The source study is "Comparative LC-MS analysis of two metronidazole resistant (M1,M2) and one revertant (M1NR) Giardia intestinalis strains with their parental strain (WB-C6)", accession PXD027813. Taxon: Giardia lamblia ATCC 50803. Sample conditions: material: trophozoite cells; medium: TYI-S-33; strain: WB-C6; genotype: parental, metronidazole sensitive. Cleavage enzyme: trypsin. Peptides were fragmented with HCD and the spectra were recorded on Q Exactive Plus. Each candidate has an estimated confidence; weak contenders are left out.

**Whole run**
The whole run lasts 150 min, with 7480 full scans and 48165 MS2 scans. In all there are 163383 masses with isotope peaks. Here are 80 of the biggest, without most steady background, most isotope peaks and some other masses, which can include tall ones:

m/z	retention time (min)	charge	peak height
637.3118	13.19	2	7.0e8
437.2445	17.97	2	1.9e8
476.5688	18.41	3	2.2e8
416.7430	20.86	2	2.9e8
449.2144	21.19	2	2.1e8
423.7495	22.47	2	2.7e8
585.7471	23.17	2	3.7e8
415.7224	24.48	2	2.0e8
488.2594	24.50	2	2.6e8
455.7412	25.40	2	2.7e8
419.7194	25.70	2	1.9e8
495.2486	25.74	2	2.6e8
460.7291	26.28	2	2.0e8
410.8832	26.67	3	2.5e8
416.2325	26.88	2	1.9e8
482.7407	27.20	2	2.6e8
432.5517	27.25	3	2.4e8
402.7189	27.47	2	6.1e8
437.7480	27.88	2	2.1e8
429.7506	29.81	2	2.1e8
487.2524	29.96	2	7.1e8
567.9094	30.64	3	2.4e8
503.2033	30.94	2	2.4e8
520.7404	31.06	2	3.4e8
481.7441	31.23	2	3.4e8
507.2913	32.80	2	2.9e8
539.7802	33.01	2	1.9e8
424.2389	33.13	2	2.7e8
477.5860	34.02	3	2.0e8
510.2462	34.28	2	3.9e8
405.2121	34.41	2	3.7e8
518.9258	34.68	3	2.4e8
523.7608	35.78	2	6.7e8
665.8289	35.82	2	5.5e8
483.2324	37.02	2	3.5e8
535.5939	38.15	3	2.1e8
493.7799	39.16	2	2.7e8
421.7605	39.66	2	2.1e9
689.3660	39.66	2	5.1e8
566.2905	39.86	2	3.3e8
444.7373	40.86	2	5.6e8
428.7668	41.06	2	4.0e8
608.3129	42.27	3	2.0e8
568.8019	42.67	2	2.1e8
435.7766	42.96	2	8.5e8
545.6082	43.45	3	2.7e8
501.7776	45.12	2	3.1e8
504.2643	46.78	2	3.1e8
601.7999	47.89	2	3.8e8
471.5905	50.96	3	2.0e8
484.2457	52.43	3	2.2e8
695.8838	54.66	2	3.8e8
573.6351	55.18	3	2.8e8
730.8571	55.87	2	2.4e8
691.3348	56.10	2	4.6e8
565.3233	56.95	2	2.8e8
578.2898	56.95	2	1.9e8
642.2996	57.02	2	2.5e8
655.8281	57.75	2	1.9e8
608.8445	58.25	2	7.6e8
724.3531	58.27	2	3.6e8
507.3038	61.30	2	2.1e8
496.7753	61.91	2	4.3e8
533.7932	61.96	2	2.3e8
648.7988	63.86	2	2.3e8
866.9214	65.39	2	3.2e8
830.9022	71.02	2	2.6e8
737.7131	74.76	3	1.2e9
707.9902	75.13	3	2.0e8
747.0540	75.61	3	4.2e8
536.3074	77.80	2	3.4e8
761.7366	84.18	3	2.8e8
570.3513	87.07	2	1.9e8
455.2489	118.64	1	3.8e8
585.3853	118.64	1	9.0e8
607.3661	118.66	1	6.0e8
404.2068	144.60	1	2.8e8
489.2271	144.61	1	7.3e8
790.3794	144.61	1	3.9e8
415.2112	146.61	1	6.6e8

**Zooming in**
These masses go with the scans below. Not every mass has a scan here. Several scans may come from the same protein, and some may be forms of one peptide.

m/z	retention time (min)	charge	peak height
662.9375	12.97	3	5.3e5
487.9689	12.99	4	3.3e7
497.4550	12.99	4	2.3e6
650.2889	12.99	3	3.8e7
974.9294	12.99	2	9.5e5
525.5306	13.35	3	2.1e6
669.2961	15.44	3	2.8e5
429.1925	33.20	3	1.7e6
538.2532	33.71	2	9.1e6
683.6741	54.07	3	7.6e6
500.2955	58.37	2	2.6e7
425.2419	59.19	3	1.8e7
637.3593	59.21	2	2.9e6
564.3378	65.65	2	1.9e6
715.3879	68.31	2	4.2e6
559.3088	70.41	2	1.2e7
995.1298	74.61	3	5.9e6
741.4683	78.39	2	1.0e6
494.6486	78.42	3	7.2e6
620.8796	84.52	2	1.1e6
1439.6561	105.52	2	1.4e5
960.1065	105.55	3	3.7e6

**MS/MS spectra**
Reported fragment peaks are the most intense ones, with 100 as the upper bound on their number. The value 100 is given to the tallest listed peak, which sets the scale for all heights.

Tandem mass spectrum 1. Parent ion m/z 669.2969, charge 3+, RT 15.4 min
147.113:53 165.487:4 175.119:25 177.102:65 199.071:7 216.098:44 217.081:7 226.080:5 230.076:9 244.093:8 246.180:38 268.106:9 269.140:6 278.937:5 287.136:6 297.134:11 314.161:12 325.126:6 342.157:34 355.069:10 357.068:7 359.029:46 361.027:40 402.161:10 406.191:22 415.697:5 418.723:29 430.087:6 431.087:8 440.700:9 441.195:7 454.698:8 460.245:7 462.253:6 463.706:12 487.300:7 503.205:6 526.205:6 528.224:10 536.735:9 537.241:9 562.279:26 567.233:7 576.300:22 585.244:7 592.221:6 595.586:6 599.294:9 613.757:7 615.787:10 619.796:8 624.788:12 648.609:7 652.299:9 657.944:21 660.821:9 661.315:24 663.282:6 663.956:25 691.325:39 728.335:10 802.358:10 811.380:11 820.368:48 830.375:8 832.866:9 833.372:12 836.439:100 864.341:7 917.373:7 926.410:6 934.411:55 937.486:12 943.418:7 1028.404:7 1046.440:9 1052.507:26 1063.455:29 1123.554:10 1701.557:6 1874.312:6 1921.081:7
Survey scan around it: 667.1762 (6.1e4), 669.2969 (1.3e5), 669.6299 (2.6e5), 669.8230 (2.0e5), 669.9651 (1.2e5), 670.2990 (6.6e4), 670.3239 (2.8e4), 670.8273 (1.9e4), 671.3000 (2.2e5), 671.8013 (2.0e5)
What it could be:
- FH(+57.02)KEETNENEDNSEVK (60%)
- (+57.02)-FHKEETNENEDNSEVK (15%)
Annotation, assuming the first:
  147.113 y1
  246.180 y2
  462.253 y4
  576.300 y5
  691.325 y6
  820.368 y7
  934.411 y8
  1063.455 y9
  832.866 y14^2
  342.157 b2
  599.294 b4
  728.335 b5
  943.418 b7
  536.735 b8^2
  802.358 y7-H2O
  917.373 y8-NH3
  811.380 b6-H2O
  406.191 b6-H2O^2
  926.410 b7-NH3
  463.706 b7-NH3^2
  528.224 b8-NH3^2
  585.244 b9-NH3^2
  314.161 a2
  537.241 b8^2 iso1
  833.372 y14^2 iso1

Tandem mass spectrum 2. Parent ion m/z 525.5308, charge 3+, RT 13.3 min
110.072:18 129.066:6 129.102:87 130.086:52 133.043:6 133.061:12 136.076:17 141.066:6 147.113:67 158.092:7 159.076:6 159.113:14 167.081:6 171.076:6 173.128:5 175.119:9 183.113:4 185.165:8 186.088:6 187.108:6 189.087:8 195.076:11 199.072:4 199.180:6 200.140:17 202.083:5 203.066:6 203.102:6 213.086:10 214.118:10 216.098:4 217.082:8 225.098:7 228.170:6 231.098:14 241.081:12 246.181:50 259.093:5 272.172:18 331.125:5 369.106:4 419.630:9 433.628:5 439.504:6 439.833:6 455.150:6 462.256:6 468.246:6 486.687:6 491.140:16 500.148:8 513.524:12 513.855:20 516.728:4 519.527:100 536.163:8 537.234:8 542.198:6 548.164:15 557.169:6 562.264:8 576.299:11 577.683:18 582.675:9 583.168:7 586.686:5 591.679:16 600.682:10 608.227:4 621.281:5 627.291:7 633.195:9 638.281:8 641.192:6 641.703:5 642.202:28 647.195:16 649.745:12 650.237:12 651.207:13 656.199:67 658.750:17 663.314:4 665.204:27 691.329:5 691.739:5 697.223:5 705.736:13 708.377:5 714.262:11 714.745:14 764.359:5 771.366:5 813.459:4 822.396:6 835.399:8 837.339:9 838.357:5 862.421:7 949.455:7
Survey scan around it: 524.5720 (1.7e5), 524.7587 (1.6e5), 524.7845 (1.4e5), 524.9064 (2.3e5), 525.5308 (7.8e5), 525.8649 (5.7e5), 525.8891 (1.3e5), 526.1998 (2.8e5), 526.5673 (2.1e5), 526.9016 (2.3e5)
What it could be:
- EETNENEDNSEVK plus a calcium ion in place of two protons (+37.947 Da), site not determined (90%)
Annotation:
  147.113 y1
  246.181 y2
  462.256 y4
  576.299 y5
  691.329 y6
  486.687 y8^2
  608.227 y10^2
  658.750 y11^2
  439.504 y11^3
  259.093 b2
  129.102 y1-H2O
  130.086 y1-NH3
  228.170 y2-H2O
  542.198 y9-H2O^2
  649.745 y11-H2O^2
  650.237 y11-NH3^2
  714.262 y12-H2O^2
  241.081 b2-H2O
  231.098 a2
  519.527 precursor-H2O^3
  331.125 internal NSE

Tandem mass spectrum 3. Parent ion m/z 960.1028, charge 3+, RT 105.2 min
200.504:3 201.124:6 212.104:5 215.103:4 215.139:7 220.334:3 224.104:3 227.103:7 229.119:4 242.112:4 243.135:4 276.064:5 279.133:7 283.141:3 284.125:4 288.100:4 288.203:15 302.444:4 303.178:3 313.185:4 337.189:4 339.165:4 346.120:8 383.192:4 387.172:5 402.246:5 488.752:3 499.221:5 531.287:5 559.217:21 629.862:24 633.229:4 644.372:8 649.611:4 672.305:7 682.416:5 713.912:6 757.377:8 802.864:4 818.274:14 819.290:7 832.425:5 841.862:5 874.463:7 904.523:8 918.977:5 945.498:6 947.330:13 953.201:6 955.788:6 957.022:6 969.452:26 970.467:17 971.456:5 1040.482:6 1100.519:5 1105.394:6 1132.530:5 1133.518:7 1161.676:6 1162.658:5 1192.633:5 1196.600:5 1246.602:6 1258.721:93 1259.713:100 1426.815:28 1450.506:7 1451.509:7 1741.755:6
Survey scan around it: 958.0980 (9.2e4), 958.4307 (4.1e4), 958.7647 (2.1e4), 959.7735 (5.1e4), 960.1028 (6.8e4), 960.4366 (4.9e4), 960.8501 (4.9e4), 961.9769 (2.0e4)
What it could be:
- DC(+57.02)C(+57.02)GPEVESAC(+57.02)AN(+0.98)PAPGSIFLLENLR at M+1 (55%)
- DC(+57.02)C(+57.02)GPEVESAC(+57.02)ANPAPGSIFLLENLR at M+2 (35%)
Annotation, assuming the first:
  288.203 y2
  402.246 y3
  531.287 y4
  644.372 y5
  904.523 y7
  1161.676 y10
  1258.721 y11
  629.862 y11^2
  1426.815 y13
  713.912 y13^2
  276.064 b2
  818.274 b7
  947.330 b8
  1105.394 b10
  1451.509 b13
  224.104 internal PGS-H2O
  242.112 internal PGS
  284.125 internal GPE
  383.192 internal GPEV

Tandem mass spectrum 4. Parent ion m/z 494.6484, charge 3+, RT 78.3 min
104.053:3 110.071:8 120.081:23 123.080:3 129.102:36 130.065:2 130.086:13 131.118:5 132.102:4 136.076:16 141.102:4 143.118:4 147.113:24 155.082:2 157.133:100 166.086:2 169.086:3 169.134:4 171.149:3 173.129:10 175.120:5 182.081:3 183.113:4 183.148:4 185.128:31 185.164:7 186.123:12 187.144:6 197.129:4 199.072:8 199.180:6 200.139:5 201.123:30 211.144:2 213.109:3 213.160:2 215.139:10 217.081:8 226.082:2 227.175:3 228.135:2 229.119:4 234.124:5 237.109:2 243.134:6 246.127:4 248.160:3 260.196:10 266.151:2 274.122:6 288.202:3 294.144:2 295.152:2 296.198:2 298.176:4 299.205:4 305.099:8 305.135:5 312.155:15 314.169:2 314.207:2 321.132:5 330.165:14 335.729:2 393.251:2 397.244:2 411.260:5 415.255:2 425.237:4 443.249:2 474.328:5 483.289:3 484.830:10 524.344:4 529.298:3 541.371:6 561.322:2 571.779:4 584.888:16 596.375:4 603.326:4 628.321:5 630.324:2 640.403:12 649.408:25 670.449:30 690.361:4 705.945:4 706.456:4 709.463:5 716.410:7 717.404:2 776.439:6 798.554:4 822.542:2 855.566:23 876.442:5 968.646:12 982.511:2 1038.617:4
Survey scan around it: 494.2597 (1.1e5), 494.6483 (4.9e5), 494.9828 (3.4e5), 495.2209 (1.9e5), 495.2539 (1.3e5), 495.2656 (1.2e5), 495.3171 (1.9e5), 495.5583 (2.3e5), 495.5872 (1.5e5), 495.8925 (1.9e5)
What it could be:
- ALESLLGKPVTLLK (99%)
Annotation:
  147.113 y1
  260.196 y2
  187.144 y3^2
  474.328 y4
  670.449 y6
  335.729 y6^2
  855.566 y8
  968.646 y9
  484.830 y9^2
  541.371 y10^2
  584.888 y11^2
  649.408 y12^2
  705.945 y13^2
  185.128 b2
  314.169 b3
  129.102 y1-H2O
  130.086 y1-NH3
  640.403 y12-H2O^2
  157.133 a2
  169.134 internal PV-CO
  173.129 internal SL-CO
  183.113 internal SL-H2O
  186.123 internal GK
  197.129 internal PV
  199.072 internal ES-H2O
  199.180 internal LL-CO
  201.123 internal SL
  215.139 internal TL
  217.081 internal ES
  227.175 internal LL
  243.134 internal LE
  296.198 internal SLL-H2O
  298.176 internal PVT
  299.205 internal LGK
  312.155 internal LES-H2O
  314.207 internal SLL
  330.165 internal LES
  411.260 internal PVTL
  443.249 internal LESL
  524.344 internal PVTLL

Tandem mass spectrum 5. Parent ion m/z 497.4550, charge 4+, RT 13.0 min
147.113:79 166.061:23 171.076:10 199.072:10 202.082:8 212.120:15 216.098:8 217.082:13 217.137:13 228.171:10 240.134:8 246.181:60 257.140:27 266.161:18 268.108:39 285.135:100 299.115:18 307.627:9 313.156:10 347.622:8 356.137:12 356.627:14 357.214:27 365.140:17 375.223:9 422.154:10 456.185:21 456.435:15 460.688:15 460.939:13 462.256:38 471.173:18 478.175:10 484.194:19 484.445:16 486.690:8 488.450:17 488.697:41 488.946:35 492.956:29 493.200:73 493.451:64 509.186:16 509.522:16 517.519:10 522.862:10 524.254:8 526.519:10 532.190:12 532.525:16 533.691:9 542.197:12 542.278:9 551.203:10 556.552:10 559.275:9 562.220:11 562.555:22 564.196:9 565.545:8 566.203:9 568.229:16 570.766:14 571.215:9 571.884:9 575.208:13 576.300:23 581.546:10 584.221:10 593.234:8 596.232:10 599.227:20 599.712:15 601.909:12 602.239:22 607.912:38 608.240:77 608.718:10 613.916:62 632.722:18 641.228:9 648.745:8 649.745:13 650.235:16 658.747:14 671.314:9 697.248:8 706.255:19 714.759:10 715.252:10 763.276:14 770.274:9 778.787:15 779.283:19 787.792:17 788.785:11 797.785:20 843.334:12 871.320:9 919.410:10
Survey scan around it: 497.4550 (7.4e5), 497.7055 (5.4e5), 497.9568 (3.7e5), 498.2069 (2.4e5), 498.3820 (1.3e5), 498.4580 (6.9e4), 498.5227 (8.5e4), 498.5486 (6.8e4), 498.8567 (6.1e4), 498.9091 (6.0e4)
Relative to scan 2, the neutral mass is about 412.22 Da heavier. The peaks in common include scan 2's y1, y2, y4, y5 and y11^2. Shifted by that mass: that scan's b2 to 671.314 (b5 here).
What it could be:
- FHKEETNENEDNSEVK with a calcium ion in place of two protons (+37.947 Da); the site is not settled (90%)
Annotation:
  147.113 y1
  246.181 y2
  375.223 y3
  462.256 y4
  576.300 y5
  365.140 y6^2
  551.203 y9^2
  658.747 y11^2
  787.792 y13^2
  568.229 y14^3
  613.916 y15^3
  460.688 y15^4
  285.135 b2
  671.314 b5
  706.255 b11^2
  471.173 b11^3
  763.276 b12^2
  509.186 b12^3
  871.320 b14^2
  228.171 y2-H2O
  357.214 y3-H2O
  559.275 y5-NH3
  356.137 y6-H2O^2
  356.627 y6-NH3^2
  542.197 y9-H2O^2
  599.712 y10-NH3^2
  649.745 y11-H2O^2
  650.235 y11-NH3^2
  714.759 y12-NH3^2
  778.787 y13-H2O^2
  779.283 y13-NH3^2
  843.334 y14-NH3^2
  697.248 b11-H2O^2
  797.785 b13-H2O^2
  257.140 a2
  492.956 precursor-H2O^4
  493.200 precursor-NH3^4
  199.072 internal SE-H2O
  202.082 internal NS
  216.098 internal TN
  217.082 internal SE
  266.161 internal HK
  460.939 y15^4 iso1
  493.451 precursor-NH3^4 iso1
  509.522 b12^3 iso1

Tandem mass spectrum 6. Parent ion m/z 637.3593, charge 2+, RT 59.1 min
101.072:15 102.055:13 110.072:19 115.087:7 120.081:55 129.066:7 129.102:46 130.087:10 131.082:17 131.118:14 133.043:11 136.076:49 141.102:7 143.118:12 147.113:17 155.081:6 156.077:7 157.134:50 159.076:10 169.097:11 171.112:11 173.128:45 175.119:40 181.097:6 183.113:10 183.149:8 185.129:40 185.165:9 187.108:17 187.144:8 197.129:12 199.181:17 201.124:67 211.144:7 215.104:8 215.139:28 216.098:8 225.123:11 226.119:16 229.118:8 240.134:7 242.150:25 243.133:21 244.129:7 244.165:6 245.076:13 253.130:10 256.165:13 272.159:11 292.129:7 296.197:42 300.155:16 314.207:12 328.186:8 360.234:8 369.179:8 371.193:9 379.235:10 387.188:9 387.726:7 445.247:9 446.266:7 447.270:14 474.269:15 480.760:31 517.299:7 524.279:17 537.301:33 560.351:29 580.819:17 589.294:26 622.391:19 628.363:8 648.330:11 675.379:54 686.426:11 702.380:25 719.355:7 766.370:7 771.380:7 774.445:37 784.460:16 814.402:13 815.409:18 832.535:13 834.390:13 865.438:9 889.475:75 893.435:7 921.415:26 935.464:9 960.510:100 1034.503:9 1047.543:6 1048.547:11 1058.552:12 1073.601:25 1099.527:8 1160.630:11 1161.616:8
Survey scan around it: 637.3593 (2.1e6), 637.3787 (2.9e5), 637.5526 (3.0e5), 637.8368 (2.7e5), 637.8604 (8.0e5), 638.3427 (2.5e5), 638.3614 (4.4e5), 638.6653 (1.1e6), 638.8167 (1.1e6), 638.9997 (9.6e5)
What it could be:
- LSIADVDLSGKR (99%)
Annotation:
  175.119 y1
  360.234 y3
  447.270 y4
  560.351 y5
  675.379 y6
  774.445 y7
  387.726 y7^2
  889.475 y8
  445.247 y8^2
  960.510 y9
  480.760 y9^2
  1073.601 y10
  537.301 y10^2
  1160.630 y11
  580.819 y11^2
  201.124 b2
  314.207 b3
  183.113 b2-H2O
  296.197 b3-H2O
  173.128 a2
  272.159 internal SIA
  300.155 internal IAD
  328.186 internal VDL
  387.188 internal SIAD

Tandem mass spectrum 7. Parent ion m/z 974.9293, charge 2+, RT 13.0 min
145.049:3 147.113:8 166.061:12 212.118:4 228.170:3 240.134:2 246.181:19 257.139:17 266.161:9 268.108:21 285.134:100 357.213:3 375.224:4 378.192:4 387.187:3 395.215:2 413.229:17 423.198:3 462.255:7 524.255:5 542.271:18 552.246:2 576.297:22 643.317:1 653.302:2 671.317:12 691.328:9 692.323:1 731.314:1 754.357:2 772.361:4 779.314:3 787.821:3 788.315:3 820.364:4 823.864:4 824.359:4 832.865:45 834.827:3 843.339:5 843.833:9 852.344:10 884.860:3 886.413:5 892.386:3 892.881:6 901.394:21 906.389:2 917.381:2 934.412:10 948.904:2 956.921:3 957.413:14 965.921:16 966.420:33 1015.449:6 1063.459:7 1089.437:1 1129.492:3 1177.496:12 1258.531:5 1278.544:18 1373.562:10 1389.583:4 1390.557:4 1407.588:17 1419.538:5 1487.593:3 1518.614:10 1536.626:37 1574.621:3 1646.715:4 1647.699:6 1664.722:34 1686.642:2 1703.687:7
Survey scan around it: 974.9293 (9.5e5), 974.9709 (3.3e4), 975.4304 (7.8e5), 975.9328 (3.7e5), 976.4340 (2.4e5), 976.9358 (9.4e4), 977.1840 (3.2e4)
Against scan 5, the neutral mass is about 37.95 Da lighter. Shared peaks include scan 5's b2, b5, y1, y2, y3, y4 and y5. Shifted by that mass, divided by the ion's charge: scan 5's b14^2 to 852.344.
What it could be:
- FHKEETNENEDNSEVK (99%)
Annotation:
  147.113 y1
  246.181 y2
  375.224 y3
  462.255 y4
  576.297 y5
  691.328 y6
  820.364 y7
  934.412 y8
  1063.459 y9
  1177.496 y10
  1278.544 y11
  1407.588 y12
  1536.626 y13
  1664.722 y14
  832.865 y14^2
  901.394 y15^2
  285.134 b2
  413.229 b3
  542.271 b4
  671.317 b5
  772.361 b6
  886.413 b7
  1015.449 b8
  1129.492 b9
  1258.531 b10
  1373.562 b11
  1487.593 b12
  1574.621 b13
  787.821 b13^2
  1703.687 b14
  852.344 b14^2
  228.170 y2-H2O
  357.213 y3-H2O
  917.381 y8-NH3
  1389.583 y12-H2O
  1390.557 y12-NH3
  1518.614 y13-H2O
  1646.715 y14-H2O
  1647.699 y14-NH3
  823.864 y14-H2O^2
  824.359 y14-NH3^2
  892.386 y15-H2O^2
  395.215 b3-H2O
  653.302 b5-H2O
  754.357 b6-H2O
  779.314 b13-NH3^2
  1686.642 b14-NH3
  843.339 b14-H2O^2
  843.833 b14-NH3^2
  257.139 a2
  643.317 a5
  965.921 precursor-H2O^2
  966.420 precursor-NH3^2
  266.161 internal HK
  387.187 internal KEE
  892.881 y15-H2O^2 iso1

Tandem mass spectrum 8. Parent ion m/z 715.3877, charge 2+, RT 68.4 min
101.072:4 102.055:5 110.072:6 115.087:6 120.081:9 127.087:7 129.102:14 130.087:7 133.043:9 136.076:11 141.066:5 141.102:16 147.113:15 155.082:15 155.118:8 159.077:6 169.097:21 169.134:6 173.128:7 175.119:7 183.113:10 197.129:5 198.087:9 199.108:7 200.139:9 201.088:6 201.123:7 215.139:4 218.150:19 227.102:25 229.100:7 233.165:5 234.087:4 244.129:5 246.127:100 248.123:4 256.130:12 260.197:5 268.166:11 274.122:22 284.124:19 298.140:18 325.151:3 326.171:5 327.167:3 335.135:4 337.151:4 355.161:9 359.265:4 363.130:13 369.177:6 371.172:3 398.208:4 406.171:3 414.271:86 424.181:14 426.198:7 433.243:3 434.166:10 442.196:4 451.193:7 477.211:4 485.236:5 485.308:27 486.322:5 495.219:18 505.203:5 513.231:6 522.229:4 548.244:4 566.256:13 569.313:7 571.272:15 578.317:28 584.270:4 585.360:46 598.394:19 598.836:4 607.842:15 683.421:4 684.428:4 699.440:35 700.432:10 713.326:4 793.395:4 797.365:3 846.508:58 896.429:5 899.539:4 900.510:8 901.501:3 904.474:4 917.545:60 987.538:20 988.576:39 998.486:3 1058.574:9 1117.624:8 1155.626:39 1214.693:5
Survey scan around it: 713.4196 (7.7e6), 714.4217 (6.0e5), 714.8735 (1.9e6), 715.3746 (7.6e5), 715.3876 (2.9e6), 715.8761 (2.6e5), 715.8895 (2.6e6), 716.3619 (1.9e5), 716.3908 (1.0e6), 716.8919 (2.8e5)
What it could be:
- GTGPEAAFTLAPVAK (99%)
Annotation:
  147.113 y1
  218.150 y2
  414.271 y4
  485.308 y5
  598.394 y6
  699.440 y7
  846.508 y8
  917.545 y9
  988.576 y10
  1117.624 y11
  607.842 y12^2
  159.077 b2
  442.196 b5
  513.231 b6
  584.270 b7
  129.102 y1-H2O
  130.087 y1-NH3
  200.139 y2-H2O
  201.123 y2-NH3
  899.539 y9-H2O
  598.836 y12-H2O^2
  141.066 b2-H2O
  198.087 b3-H2O
  424.181 b5-H2O
  495.219 b6-H2O
  566.256 b7-H2O
  713.326 b8-H2O
  998.486 b11-H2O
  485.236 a6
  127.087 internal GP-CO
  141.102 internal AP-CO
  155.082 internal GP
  169.097 internal AP
  169.134 internal PV-CO
  197.129 internal PV
  199.108 internal PE-CO
  201.088 internal EA
  215.139 internal TL
  227.102 internal PE
  256.130 internal TGP
  268.166 internal APV
  284.124 internal GPE
  298.140 internal PEA
  355.161 internal GPEA
  369.177 internal PEAA
  433.243 internal AFTL
  102.055 E immonium
  120.081 F immonium

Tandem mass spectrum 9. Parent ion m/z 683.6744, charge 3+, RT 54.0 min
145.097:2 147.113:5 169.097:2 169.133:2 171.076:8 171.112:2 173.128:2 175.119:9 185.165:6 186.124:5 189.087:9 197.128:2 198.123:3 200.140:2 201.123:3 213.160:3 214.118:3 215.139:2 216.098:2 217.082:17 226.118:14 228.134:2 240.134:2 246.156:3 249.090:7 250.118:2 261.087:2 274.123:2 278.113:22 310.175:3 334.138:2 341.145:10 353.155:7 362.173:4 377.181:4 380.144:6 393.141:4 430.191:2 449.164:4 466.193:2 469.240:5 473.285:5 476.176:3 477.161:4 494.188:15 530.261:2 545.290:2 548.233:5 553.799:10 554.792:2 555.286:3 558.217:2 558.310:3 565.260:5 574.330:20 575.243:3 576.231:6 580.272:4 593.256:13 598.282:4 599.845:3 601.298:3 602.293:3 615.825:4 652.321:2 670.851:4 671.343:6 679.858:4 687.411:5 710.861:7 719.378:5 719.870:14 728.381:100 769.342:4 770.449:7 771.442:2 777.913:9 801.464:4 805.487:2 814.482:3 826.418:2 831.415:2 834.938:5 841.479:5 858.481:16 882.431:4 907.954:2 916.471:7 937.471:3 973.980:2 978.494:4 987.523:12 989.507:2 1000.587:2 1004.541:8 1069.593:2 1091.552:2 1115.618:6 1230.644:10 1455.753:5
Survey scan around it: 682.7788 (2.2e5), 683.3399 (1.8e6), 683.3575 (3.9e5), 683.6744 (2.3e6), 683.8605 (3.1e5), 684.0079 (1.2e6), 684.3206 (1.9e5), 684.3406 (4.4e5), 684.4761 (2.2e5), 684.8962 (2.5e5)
What it could be:
- TDYNVPQDKEGNITNLAR at M+1 (99%)
Annotation:
  175.119 y1
  246.156 y2
  473.285 y4
  574.330 y5
  687.411 y6
  801.464 y7
  858.481 y8
  987.523 y9
  1115.618 y10
  558.310 y10^2
  1230.644 y11
  615.825 y11^2
  679.858 y12^2
  1455.753 y13
  728.381 y13^2
  777.913 y14^2
  834.938 y15^2
  916.471 y16^2
  973.980 y17^2
  217.082 b2
  380.144 b3
  494.188 b4
  593.256 b5
  670.851 y12-H2O^2
  671.343 y12-NH3^2
  719.378 y13-H2O^2
  719.870 y13-NH3^2
  826.418 y15-NH3^2
  907.954 y16-NH3^2
  476.176 b4-H2O
  477.161 b4-NH3
  575.243 b5-H2O
  576.231 b5-NH3
  189.087 a2
  466.193 a4
  565.260 a5
  169.133 internal VP-CO
  186.124 internal NV-CO
  197.128 internal VP
  198.123 internal PQ-CO
  200.140 internal NI-CO
  214.118 internal NV
  215.139 internal IT
  216.098 internal TN
  226.118 internal PQ
  228.134 internal NI
  250.118 internal YN-CO
  278.113 internal YN
  341.145 internal PQD
  377.181 internal YNV
  393.141 internal DYN
  430.191 internal DKEG
  469.240 internal PQDK
  598.282 internal PQDKE

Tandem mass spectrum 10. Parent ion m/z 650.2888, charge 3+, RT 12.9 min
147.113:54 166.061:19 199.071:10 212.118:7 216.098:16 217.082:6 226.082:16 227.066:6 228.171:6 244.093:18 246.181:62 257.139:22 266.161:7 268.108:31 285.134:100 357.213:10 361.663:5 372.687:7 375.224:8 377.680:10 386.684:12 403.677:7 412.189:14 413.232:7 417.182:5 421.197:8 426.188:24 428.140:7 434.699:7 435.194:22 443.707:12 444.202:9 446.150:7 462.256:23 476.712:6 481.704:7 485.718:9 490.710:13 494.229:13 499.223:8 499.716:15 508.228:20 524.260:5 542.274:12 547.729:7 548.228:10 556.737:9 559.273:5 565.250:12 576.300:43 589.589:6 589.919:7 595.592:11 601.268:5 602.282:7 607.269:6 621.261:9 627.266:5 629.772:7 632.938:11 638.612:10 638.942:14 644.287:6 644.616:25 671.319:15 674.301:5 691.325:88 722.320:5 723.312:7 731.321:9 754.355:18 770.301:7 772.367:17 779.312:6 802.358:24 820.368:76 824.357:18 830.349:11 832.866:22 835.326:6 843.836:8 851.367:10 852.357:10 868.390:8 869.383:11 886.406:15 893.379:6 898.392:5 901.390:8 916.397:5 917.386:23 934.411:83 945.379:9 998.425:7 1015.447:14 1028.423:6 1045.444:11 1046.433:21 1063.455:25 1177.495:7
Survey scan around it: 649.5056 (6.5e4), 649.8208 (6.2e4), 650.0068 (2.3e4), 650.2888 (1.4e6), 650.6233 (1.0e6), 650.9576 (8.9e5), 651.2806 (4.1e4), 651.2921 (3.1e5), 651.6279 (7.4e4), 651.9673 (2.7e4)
Same neutral mass as scan 7, in a different charge state and at about the same time. The peaks in common include scan 7's y5, y6, y7, y8, y9, y10, y14^2 and y15^2.
What it could be:
- FHKEETNENEDNSEVK (99%)
Annotation:
  147.113 y1
  246.181 y2
  375.224 y3
  462.256 y4
  576.300 y5
  691.325 y6
  820.368 y7
  934.411 y8
  1063.455 y9
  1177.495 y10
  832.866 y14^2
  901.390 y15^2
  601.268 y15^3
  285.134 b2
  413.232 b3
  542.274 b4
  671.319 b5
  772.367 b6
  386.684 b6^2
  886.406 b7
  443.707 b7^2
  1015.447 b8
  508.228 b8^2
  565.250 b9^2
  629.772 b10^2
  228.171 y2-H2O
  357.213 y3-H2O
  559.273 y5-NH3
  674.301 y6-NH3
  802.358 y7-H2O
  916.397 y8-H2O
  917.386 y8-NH3
  1045.444 y9-H2O
  1046.433 y9-NH3
  824.357 y14-NH3^2
  524.260 b4-H2O
  754.355 b6-H2O
  377.680 b6-H2O^2
  868.390 b7-H2O
  869.383 b7-NH3
  434.699 b7-H2O^2
  435.194 b7-NH3^2
  998.425 b8-NH3
  499.223 b8-H2O^2
  499.716 b8-NH3^2
  556.737 b9-NH3^2
  621.261 b10-NH3^2
  779.312 b13-NH3^2
  843.836 b14-NH3^2
  257.139 a2
  644.287 precursor-H2O^3
  644.616 precursor-NH3^3
  199.071 internal SE-H2O
  216.098 internal TN
  217.082 internal SE
  226.082 internal NE-H2O
  244.093 internal NE
  266.161 internal HK
  446.150 internal EDNS

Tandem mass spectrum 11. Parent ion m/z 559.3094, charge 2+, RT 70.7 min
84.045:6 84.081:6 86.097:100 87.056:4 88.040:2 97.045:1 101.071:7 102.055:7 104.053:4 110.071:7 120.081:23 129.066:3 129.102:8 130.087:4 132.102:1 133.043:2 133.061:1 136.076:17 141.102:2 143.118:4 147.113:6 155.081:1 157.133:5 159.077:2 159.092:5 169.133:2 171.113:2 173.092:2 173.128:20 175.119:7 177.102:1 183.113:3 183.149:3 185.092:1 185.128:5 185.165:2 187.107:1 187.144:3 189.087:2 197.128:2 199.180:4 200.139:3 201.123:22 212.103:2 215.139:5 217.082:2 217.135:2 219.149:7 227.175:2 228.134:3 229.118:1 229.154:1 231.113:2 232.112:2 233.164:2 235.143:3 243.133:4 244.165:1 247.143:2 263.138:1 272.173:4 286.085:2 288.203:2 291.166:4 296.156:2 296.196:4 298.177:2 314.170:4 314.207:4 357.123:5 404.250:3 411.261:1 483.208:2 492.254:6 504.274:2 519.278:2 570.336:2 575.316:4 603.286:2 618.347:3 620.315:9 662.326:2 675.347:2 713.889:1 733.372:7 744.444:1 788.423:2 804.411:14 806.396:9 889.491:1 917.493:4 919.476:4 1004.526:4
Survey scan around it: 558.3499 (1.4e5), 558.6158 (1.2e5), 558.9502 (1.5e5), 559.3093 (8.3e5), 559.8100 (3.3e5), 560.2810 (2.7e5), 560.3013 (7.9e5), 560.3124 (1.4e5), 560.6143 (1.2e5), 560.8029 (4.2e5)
Against scan 6, this peptide measures about 156.10 Da lighter. Shared peaks include that scan's b2 and b3. Shifted by that mass: that scan's y4 to 291.166 (y3 here), y5 to 404.250 (y4 here), y6 to 519.278 (y5 here), y7 to 618.347 (y6 here), y8 to 733.372 (y7 here).
What it could be:
- LSIADVDLSGK (99%)
Annotation:
  147.113 y1
  291.166 y3
  404.250 y4
  519.278 y5
  618.347 y6
  733.372 y7
  804.411 y8
  917.493 y9
  1004.526 y10
  201.123 b2
  314.207 b3
  129.102 y1-H2O
  130.087 y1-NH3
  187.107 y2-NH3
  183.113 b2-H2O
  296.196 b3-H2O
  173.128 a2
  157.133 internal IA-CO
  185.128 internal IA
  229.118 internal DL
  84.081 K-NH3 immonium
  86.097 L/I immonium
  88.040 D immonium

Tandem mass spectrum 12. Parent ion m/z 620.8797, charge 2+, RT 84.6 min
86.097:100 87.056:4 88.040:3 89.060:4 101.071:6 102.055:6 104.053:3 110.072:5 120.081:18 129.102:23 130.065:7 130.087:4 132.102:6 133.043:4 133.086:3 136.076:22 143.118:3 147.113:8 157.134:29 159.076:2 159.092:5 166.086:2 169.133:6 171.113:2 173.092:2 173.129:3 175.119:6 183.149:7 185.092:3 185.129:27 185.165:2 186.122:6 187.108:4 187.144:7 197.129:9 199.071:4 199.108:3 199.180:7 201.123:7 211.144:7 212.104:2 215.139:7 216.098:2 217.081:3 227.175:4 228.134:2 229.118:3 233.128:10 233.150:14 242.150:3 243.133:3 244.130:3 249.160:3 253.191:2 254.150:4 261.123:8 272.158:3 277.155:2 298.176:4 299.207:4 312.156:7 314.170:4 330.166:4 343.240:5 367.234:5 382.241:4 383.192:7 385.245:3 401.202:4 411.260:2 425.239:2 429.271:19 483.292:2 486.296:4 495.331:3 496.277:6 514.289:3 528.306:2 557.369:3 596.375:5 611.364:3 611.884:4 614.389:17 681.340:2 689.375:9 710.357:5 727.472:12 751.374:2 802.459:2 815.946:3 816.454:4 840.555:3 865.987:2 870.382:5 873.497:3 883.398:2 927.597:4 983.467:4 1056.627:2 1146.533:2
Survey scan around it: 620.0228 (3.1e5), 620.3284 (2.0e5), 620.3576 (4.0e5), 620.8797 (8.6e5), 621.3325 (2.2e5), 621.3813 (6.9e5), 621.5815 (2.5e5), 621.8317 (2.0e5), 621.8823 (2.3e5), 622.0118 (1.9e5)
Compared with scan 4, the neutral mass is about 241.18 Da lighter. Shared peaks include that scan's b2 and b3. Shifted by that mass: scan 4's y4 to 233.150 (y2 here), y6 to 429.271 (y4 here), y8 to 614.389 (y6 here), y9 to 727.472 (y7 here).
What it could be:
- ALESLLGKPVTL (99%)
Annotation:
  132.102 y1
  233.150 y2
  429.271 y4
  557.369 y5
  614.389 y6
  727.472 y7
  840.555 y8
  927.597 y9
  1056.627 y10
  185.129 b2
  314.170 b3
  401.202 b4
  514.289 b5
  215.139 y2-H2O
  411.260 y4-H2O
  596.375 y6-H2O
  383.192 b4-H2O
  496.277 b5-H2O
  157.134 a2
  486.296 a5
  143.118 internal LG-CO
  169.133 internal PV-CO
  171.113 internal LG
  173.129 internal SL-CO
  186.122 internal GK
  197.129 internal PV
  199.071 internal ES-H2O
  199.180 internal LL-CO
  201.123 internal SL
  217.081 internal ES
  227.175 internal LL
  243.133 internal LE
  298.176 internal PVT
  299.207 internal LGK
  312.156 internal LES-H2O
  330.166 internal LES
  86.097 L/I immonium
  102.055 E immonium

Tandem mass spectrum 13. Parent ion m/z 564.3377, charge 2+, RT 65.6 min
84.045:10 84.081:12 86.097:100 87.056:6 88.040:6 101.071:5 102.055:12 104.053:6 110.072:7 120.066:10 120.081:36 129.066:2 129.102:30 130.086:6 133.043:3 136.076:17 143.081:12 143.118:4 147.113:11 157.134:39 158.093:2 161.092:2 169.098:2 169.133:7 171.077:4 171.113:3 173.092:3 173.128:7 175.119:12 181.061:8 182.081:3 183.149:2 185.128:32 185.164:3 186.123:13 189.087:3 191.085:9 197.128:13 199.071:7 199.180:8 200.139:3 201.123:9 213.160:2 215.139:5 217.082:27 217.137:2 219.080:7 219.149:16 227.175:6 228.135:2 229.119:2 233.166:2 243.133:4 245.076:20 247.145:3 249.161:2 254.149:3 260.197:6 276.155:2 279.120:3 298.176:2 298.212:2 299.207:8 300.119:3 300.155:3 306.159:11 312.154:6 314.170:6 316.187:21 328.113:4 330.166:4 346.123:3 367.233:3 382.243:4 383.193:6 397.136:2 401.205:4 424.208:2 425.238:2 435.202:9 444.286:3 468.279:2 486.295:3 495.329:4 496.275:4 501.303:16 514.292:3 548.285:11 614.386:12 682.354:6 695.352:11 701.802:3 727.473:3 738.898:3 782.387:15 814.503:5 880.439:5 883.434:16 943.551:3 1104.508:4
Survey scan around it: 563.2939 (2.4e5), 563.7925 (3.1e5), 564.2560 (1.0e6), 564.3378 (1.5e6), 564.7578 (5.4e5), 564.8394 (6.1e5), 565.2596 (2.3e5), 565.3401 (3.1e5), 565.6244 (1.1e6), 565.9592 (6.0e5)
Relative to scan 12, the neutral mass is about 113.08 Da lighter. Recurring here: that scan's b2, b3, b4 and b5. Shifted by that mass: scan 12's y2 to 120.066 (y1 here), y4 to 316.187 (y3 here), y5 to 444.286 (y4 here), y6 to 501.303 (y5 here), y7 to 614.386 (y6 here).
What it could be:
- ALESLLGKPVT (99%)
Annotation:
  120.066 y1
  316.187 y3
  444.286 y4
  501.303 y5
  614.386 y6
  727.473 y7
  814.503 y8
  943.551 y9
  185.128 b2
  314.170 b3
  401.205 b4
  514.292 b5
  102.055 y1-H2O
  201.123 y2-H2O
  298.176 y3-H2O
  383.193 b4-H2O
  496.275 b5-H2O
  157.134 a2
  486.295 a5
  299.207 internal LGK
  312.154 internal LES-H2O
  330.166 internal LES
  382.243 internal GKPV
  84.045 E-H2O immonium
  84.081 K-NH3 immonium
  86.097 L/I immonium

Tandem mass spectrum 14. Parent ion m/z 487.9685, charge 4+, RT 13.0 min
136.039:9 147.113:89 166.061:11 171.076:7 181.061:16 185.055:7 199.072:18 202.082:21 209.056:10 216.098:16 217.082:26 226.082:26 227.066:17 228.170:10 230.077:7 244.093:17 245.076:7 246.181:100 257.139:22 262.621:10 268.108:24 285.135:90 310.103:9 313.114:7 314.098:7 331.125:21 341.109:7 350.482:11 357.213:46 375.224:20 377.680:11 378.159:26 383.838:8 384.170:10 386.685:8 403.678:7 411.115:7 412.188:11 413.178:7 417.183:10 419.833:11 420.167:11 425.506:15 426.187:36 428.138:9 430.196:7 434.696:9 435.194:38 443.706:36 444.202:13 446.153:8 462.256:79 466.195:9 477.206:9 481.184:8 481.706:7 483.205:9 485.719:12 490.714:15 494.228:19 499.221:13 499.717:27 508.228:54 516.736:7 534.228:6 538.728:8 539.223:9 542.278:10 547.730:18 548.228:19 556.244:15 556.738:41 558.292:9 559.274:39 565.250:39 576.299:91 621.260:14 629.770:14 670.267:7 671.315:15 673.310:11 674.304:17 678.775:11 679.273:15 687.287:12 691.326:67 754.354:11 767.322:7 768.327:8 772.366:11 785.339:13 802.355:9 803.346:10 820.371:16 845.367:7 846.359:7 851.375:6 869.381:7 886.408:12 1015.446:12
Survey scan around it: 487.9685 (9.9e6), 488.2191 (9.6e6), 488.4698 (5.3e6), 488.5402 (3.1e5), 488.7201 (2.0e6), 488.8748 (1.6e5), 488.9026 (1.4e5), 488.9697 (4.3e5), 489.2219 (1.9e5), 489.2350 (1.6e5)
The same neutral mass as scan 10, in a different charge state and at about the same time. Shared peaks include that scan's b10^2, y1, y2, y3, y4, y5, y6 and y7.
What it could be:
- FHKEETNENEDNSEVK (99%)
Annotation:
  147.113 y1
  246.181 y2
  375.224 y3
  462.256 y4
  576.299 y5
  691.326 y6
  820.371 y7
  285.135 b2
  542.278 b4
  671.315 b5
  772.366 b6
  386.685 b6^2
  886.408 b7
  443.706 b7^2
  1015.446 b8
  508.228 b8^2
  565.250 b9^2
  629.770 b10^2
  687.287 b11^2
  228.170 y2-H2O
  357.213 y3-H2O
  558.292 y5-H2O
  559.274 y5-NH3
  673.310 y6-H2O
  674.304 y6-NH3
  802.355 y7-H2O
  803.346 y7-NH3
  754.354 b6-H2O
  377.680 b6-H2O^2
  869.381 b7-NH3
  435.194 b7-NH3^2
  499.221 b8-H2O^2
  499.717 b8-NH3^2
  556.244 b9-H2O^2
  556.738 b9-NH3^2
  621.260 b10-NH3^2
  678.775 b11-NH3^2
  257.139 a2
  199.072 internal SE-H2O
  202.082 internal NS
  216.098 internal TN
  217.082 internal SE
  226.082 internal NE-H2O
  227.066 internal ED-H2O
  230.077 internal DN
  244.093 internal NE
  245.076 internal ED
  313.114 internal NSE-H2O
  331.125 internal NSE
  430.196 internal NSEV
  446.153 internal EDNS
  679.273 b11-NH3^2 iso1

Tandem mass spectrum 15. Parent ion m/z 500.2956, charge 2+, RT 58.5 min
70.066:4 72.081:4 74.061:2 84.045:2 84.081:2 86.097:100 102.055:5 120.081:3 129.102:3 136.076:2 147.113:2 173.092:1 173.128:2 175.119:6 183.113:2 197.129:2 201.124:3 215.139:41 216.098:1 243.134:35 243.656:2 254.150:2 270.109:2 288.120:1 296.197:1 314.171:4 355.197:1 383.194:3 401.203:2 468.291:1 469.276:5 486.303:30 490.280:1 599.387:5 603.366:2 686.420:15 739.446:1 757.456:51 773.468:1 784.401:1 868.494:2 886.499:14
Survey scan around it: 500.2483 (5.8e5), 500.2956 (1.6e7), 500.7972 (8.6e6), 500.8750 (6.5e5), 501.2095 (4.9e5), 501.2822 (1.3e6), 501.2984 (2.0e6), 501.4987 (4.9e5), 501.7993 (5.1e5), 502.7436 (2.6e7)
What it could be:
- IEASLPTLR (99%)
Annotation:
  175.119 y1
  486.303 y4
  243.656 y4^2
  599.387 y5
  686.420 y6
  757.456 y7
  886.499 y8
  243.134 b2
  314.171 b3
  401.203 b4
  468.291 y4-H2O
  469.276 y4-NH3
  739.446 y7-H2O
  868.494 y8-H2O
  383.194 b4-H2O
  215.139 a2
  173.128 internal SL-CO
  183.113 internal SL-H2O
  201.124 internal SL
  270.109 internal EAS-H2O
  288.120 internal EAS
  70.066 P immonium
  74.061 T immonium
  84.045 E-H2O immonium
  86.097 L/I immonium
  102.055 E immonium

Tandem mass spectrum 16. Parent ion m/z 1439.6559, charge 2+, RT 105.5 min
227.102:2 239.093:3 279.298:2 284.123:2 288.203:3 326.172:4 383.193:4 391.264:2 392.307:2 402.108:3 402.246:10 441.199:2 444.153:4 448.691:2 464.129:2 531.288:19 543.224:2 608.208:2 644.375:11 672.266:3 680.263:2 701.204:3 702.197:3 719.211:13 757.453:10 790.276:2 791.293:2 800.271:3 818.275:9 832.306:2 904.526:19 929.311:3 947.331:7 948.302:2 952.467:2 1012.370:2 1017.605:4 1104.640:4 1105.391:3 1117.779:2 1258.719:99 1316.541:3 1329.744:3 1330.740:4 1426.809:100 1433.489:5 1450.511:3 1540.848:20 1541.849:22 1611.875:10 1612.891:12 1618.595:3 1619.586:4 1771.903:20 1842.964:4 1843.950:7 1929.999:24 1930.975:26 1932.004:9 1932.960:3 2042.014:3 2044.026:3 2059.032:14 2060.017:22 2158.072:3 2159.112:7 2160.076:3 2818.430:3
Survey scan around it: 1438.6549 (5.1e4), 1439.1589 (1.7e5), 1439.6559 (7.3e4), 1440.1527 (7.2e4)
What it could be:
- DC(+57.02)C(+57.02)GPEVESAC(+57.02)ANPAPGSIFLLENLR at M+2 (99%)
Annotation:
  288.203 y2
  402.246 y3
  531.288 y4
  644.375 y5
  757.453 y6
  904.526 y7
  1017.605 y8
  1104.640 y9
  1258.719 y11
  1329.744 y12
  1426.809 y13
  1540.848 y14
  1611.875 y15
  1771.903 y16
  1842.964 y17
  1929.999 y18
  2059.032 y19
  2158.072 y20
  719.211 b6
  818.275 b7
  947.331 b8
  1105.391 b10
  1450.511 b13
  1618.595 b15
  2042.014 y19-NH3
  701.204 b6-H2O
  800.271 b7-H2O
  929.311 b8-H2O
  1433.489 b13-NH3
  227.102 internal PE
  284.123 internal GPE
  326.172 internal PEV
  383.193 internal GPEV
  444.153 internal C(+57.02)GPE
  1330.740 y12 iso1
  1541.849 y14 iso1
  1612.891 y15 iso1
  1619.586 b15 iso1

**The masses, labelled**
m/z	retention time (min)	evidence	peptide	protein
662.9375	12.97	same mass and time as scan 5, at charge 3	FHKEETNENEDNSEVK plus a calcium ion in place of two protons (+37.947 Da), site not determined	Phosphoglycerate kinase (A8BGV6)
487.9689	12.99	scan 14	FHKEETNENEDNSEVK	Phosphoglycerate kinase (A8BGV6)
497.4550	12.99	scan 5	FHKEETNENEDNSEVK plus a calcium ion in place of two protons (+37.947 Da), site not determined	Phosphoglycerate kinase (A8BGV6)
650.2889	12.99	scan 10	FHKEETNENEDNSEVK	Phosphoglycerate kinase (A8BGV6)
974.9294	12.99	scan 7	FHKEETNENEDNSEVK	Phosphoglycerate kinase (A8BGV6)
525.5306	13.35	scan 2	EETNENEDNSEVK, carrying a calcium ion in place of two protons (+37.947 Da) at an undetermined site	Phosphoglycerate kinase (A8BGV6)
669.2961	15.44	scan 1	FH(+57.02)KEETNENEDNSEVK (uncertain)	Phosphoglycerate kinase (A8BGV6), if the peptide is right
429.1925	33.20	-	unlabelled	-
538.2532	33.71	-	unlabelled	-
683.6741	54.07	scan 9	TDYNVPQDKEGNITNLAR at M+1	Phosphoglycerate kinase (A8BGV6)
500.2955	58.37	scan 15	IEASLPTLR	Phosphoglycerate kinase (A8BGV6)
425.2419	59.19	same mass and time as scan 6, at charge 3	LSIADVDLSGKR	Phosphoglycerate kinase (A8BGV6)
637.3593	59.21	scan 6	LSIADVDLSGKR	Phosphoglycerate kinase (A8BGV6)
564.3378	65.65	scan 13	ALESLLGKPVT	Phosphoglycerate kinase (A8BGV6)
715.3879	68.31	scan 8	GTGPEAAFTLAPVAK	Phosphoglycerate kinase (A8BGV6)
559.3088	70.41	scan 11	LSIADVDLSGK	Phosphoglycerate kinase (A8BGV6)
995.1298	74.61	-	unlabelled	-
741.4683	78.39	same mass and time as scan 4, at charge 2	ALESLLGKPVTLLK	Phosphoglycerate kinase (A8BGV6)
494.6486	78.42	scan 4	ALESLLGKPVTLLK	Phosphoglycerate kinase (A8BGV6)
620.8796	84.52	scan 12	ALESLLGKPVTL	Phosphoglycerate kinase (A8BGV6)
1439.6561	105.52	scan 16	DC(+57.02)C(+57.02)GPEVESAC(+57.02)ANPAPGSIFLLENLR at M+2	Phosphoglycerate kinase (A8BGV6)
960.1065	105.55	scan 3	DC(+57.02)C(+57.02)GPEVESAC(+57.02)AN(+0.98)PAPGSIFLLENLR at M+1 (uncertain)	Phosphoglycerate kinase (A8BGV6)

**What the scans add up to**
- Scans 2, 3, 4, 5, 6, 7, 8, 9, 10, 11, 12, 13, 14, 15 and 16: 11 peptides of Phosphoglycerate kinase (GL50803_0090872, A8BGV6). These scans cover residues 6-17, 22-48 and 69-139 of its 409 residues. Scan 1 may belong here too.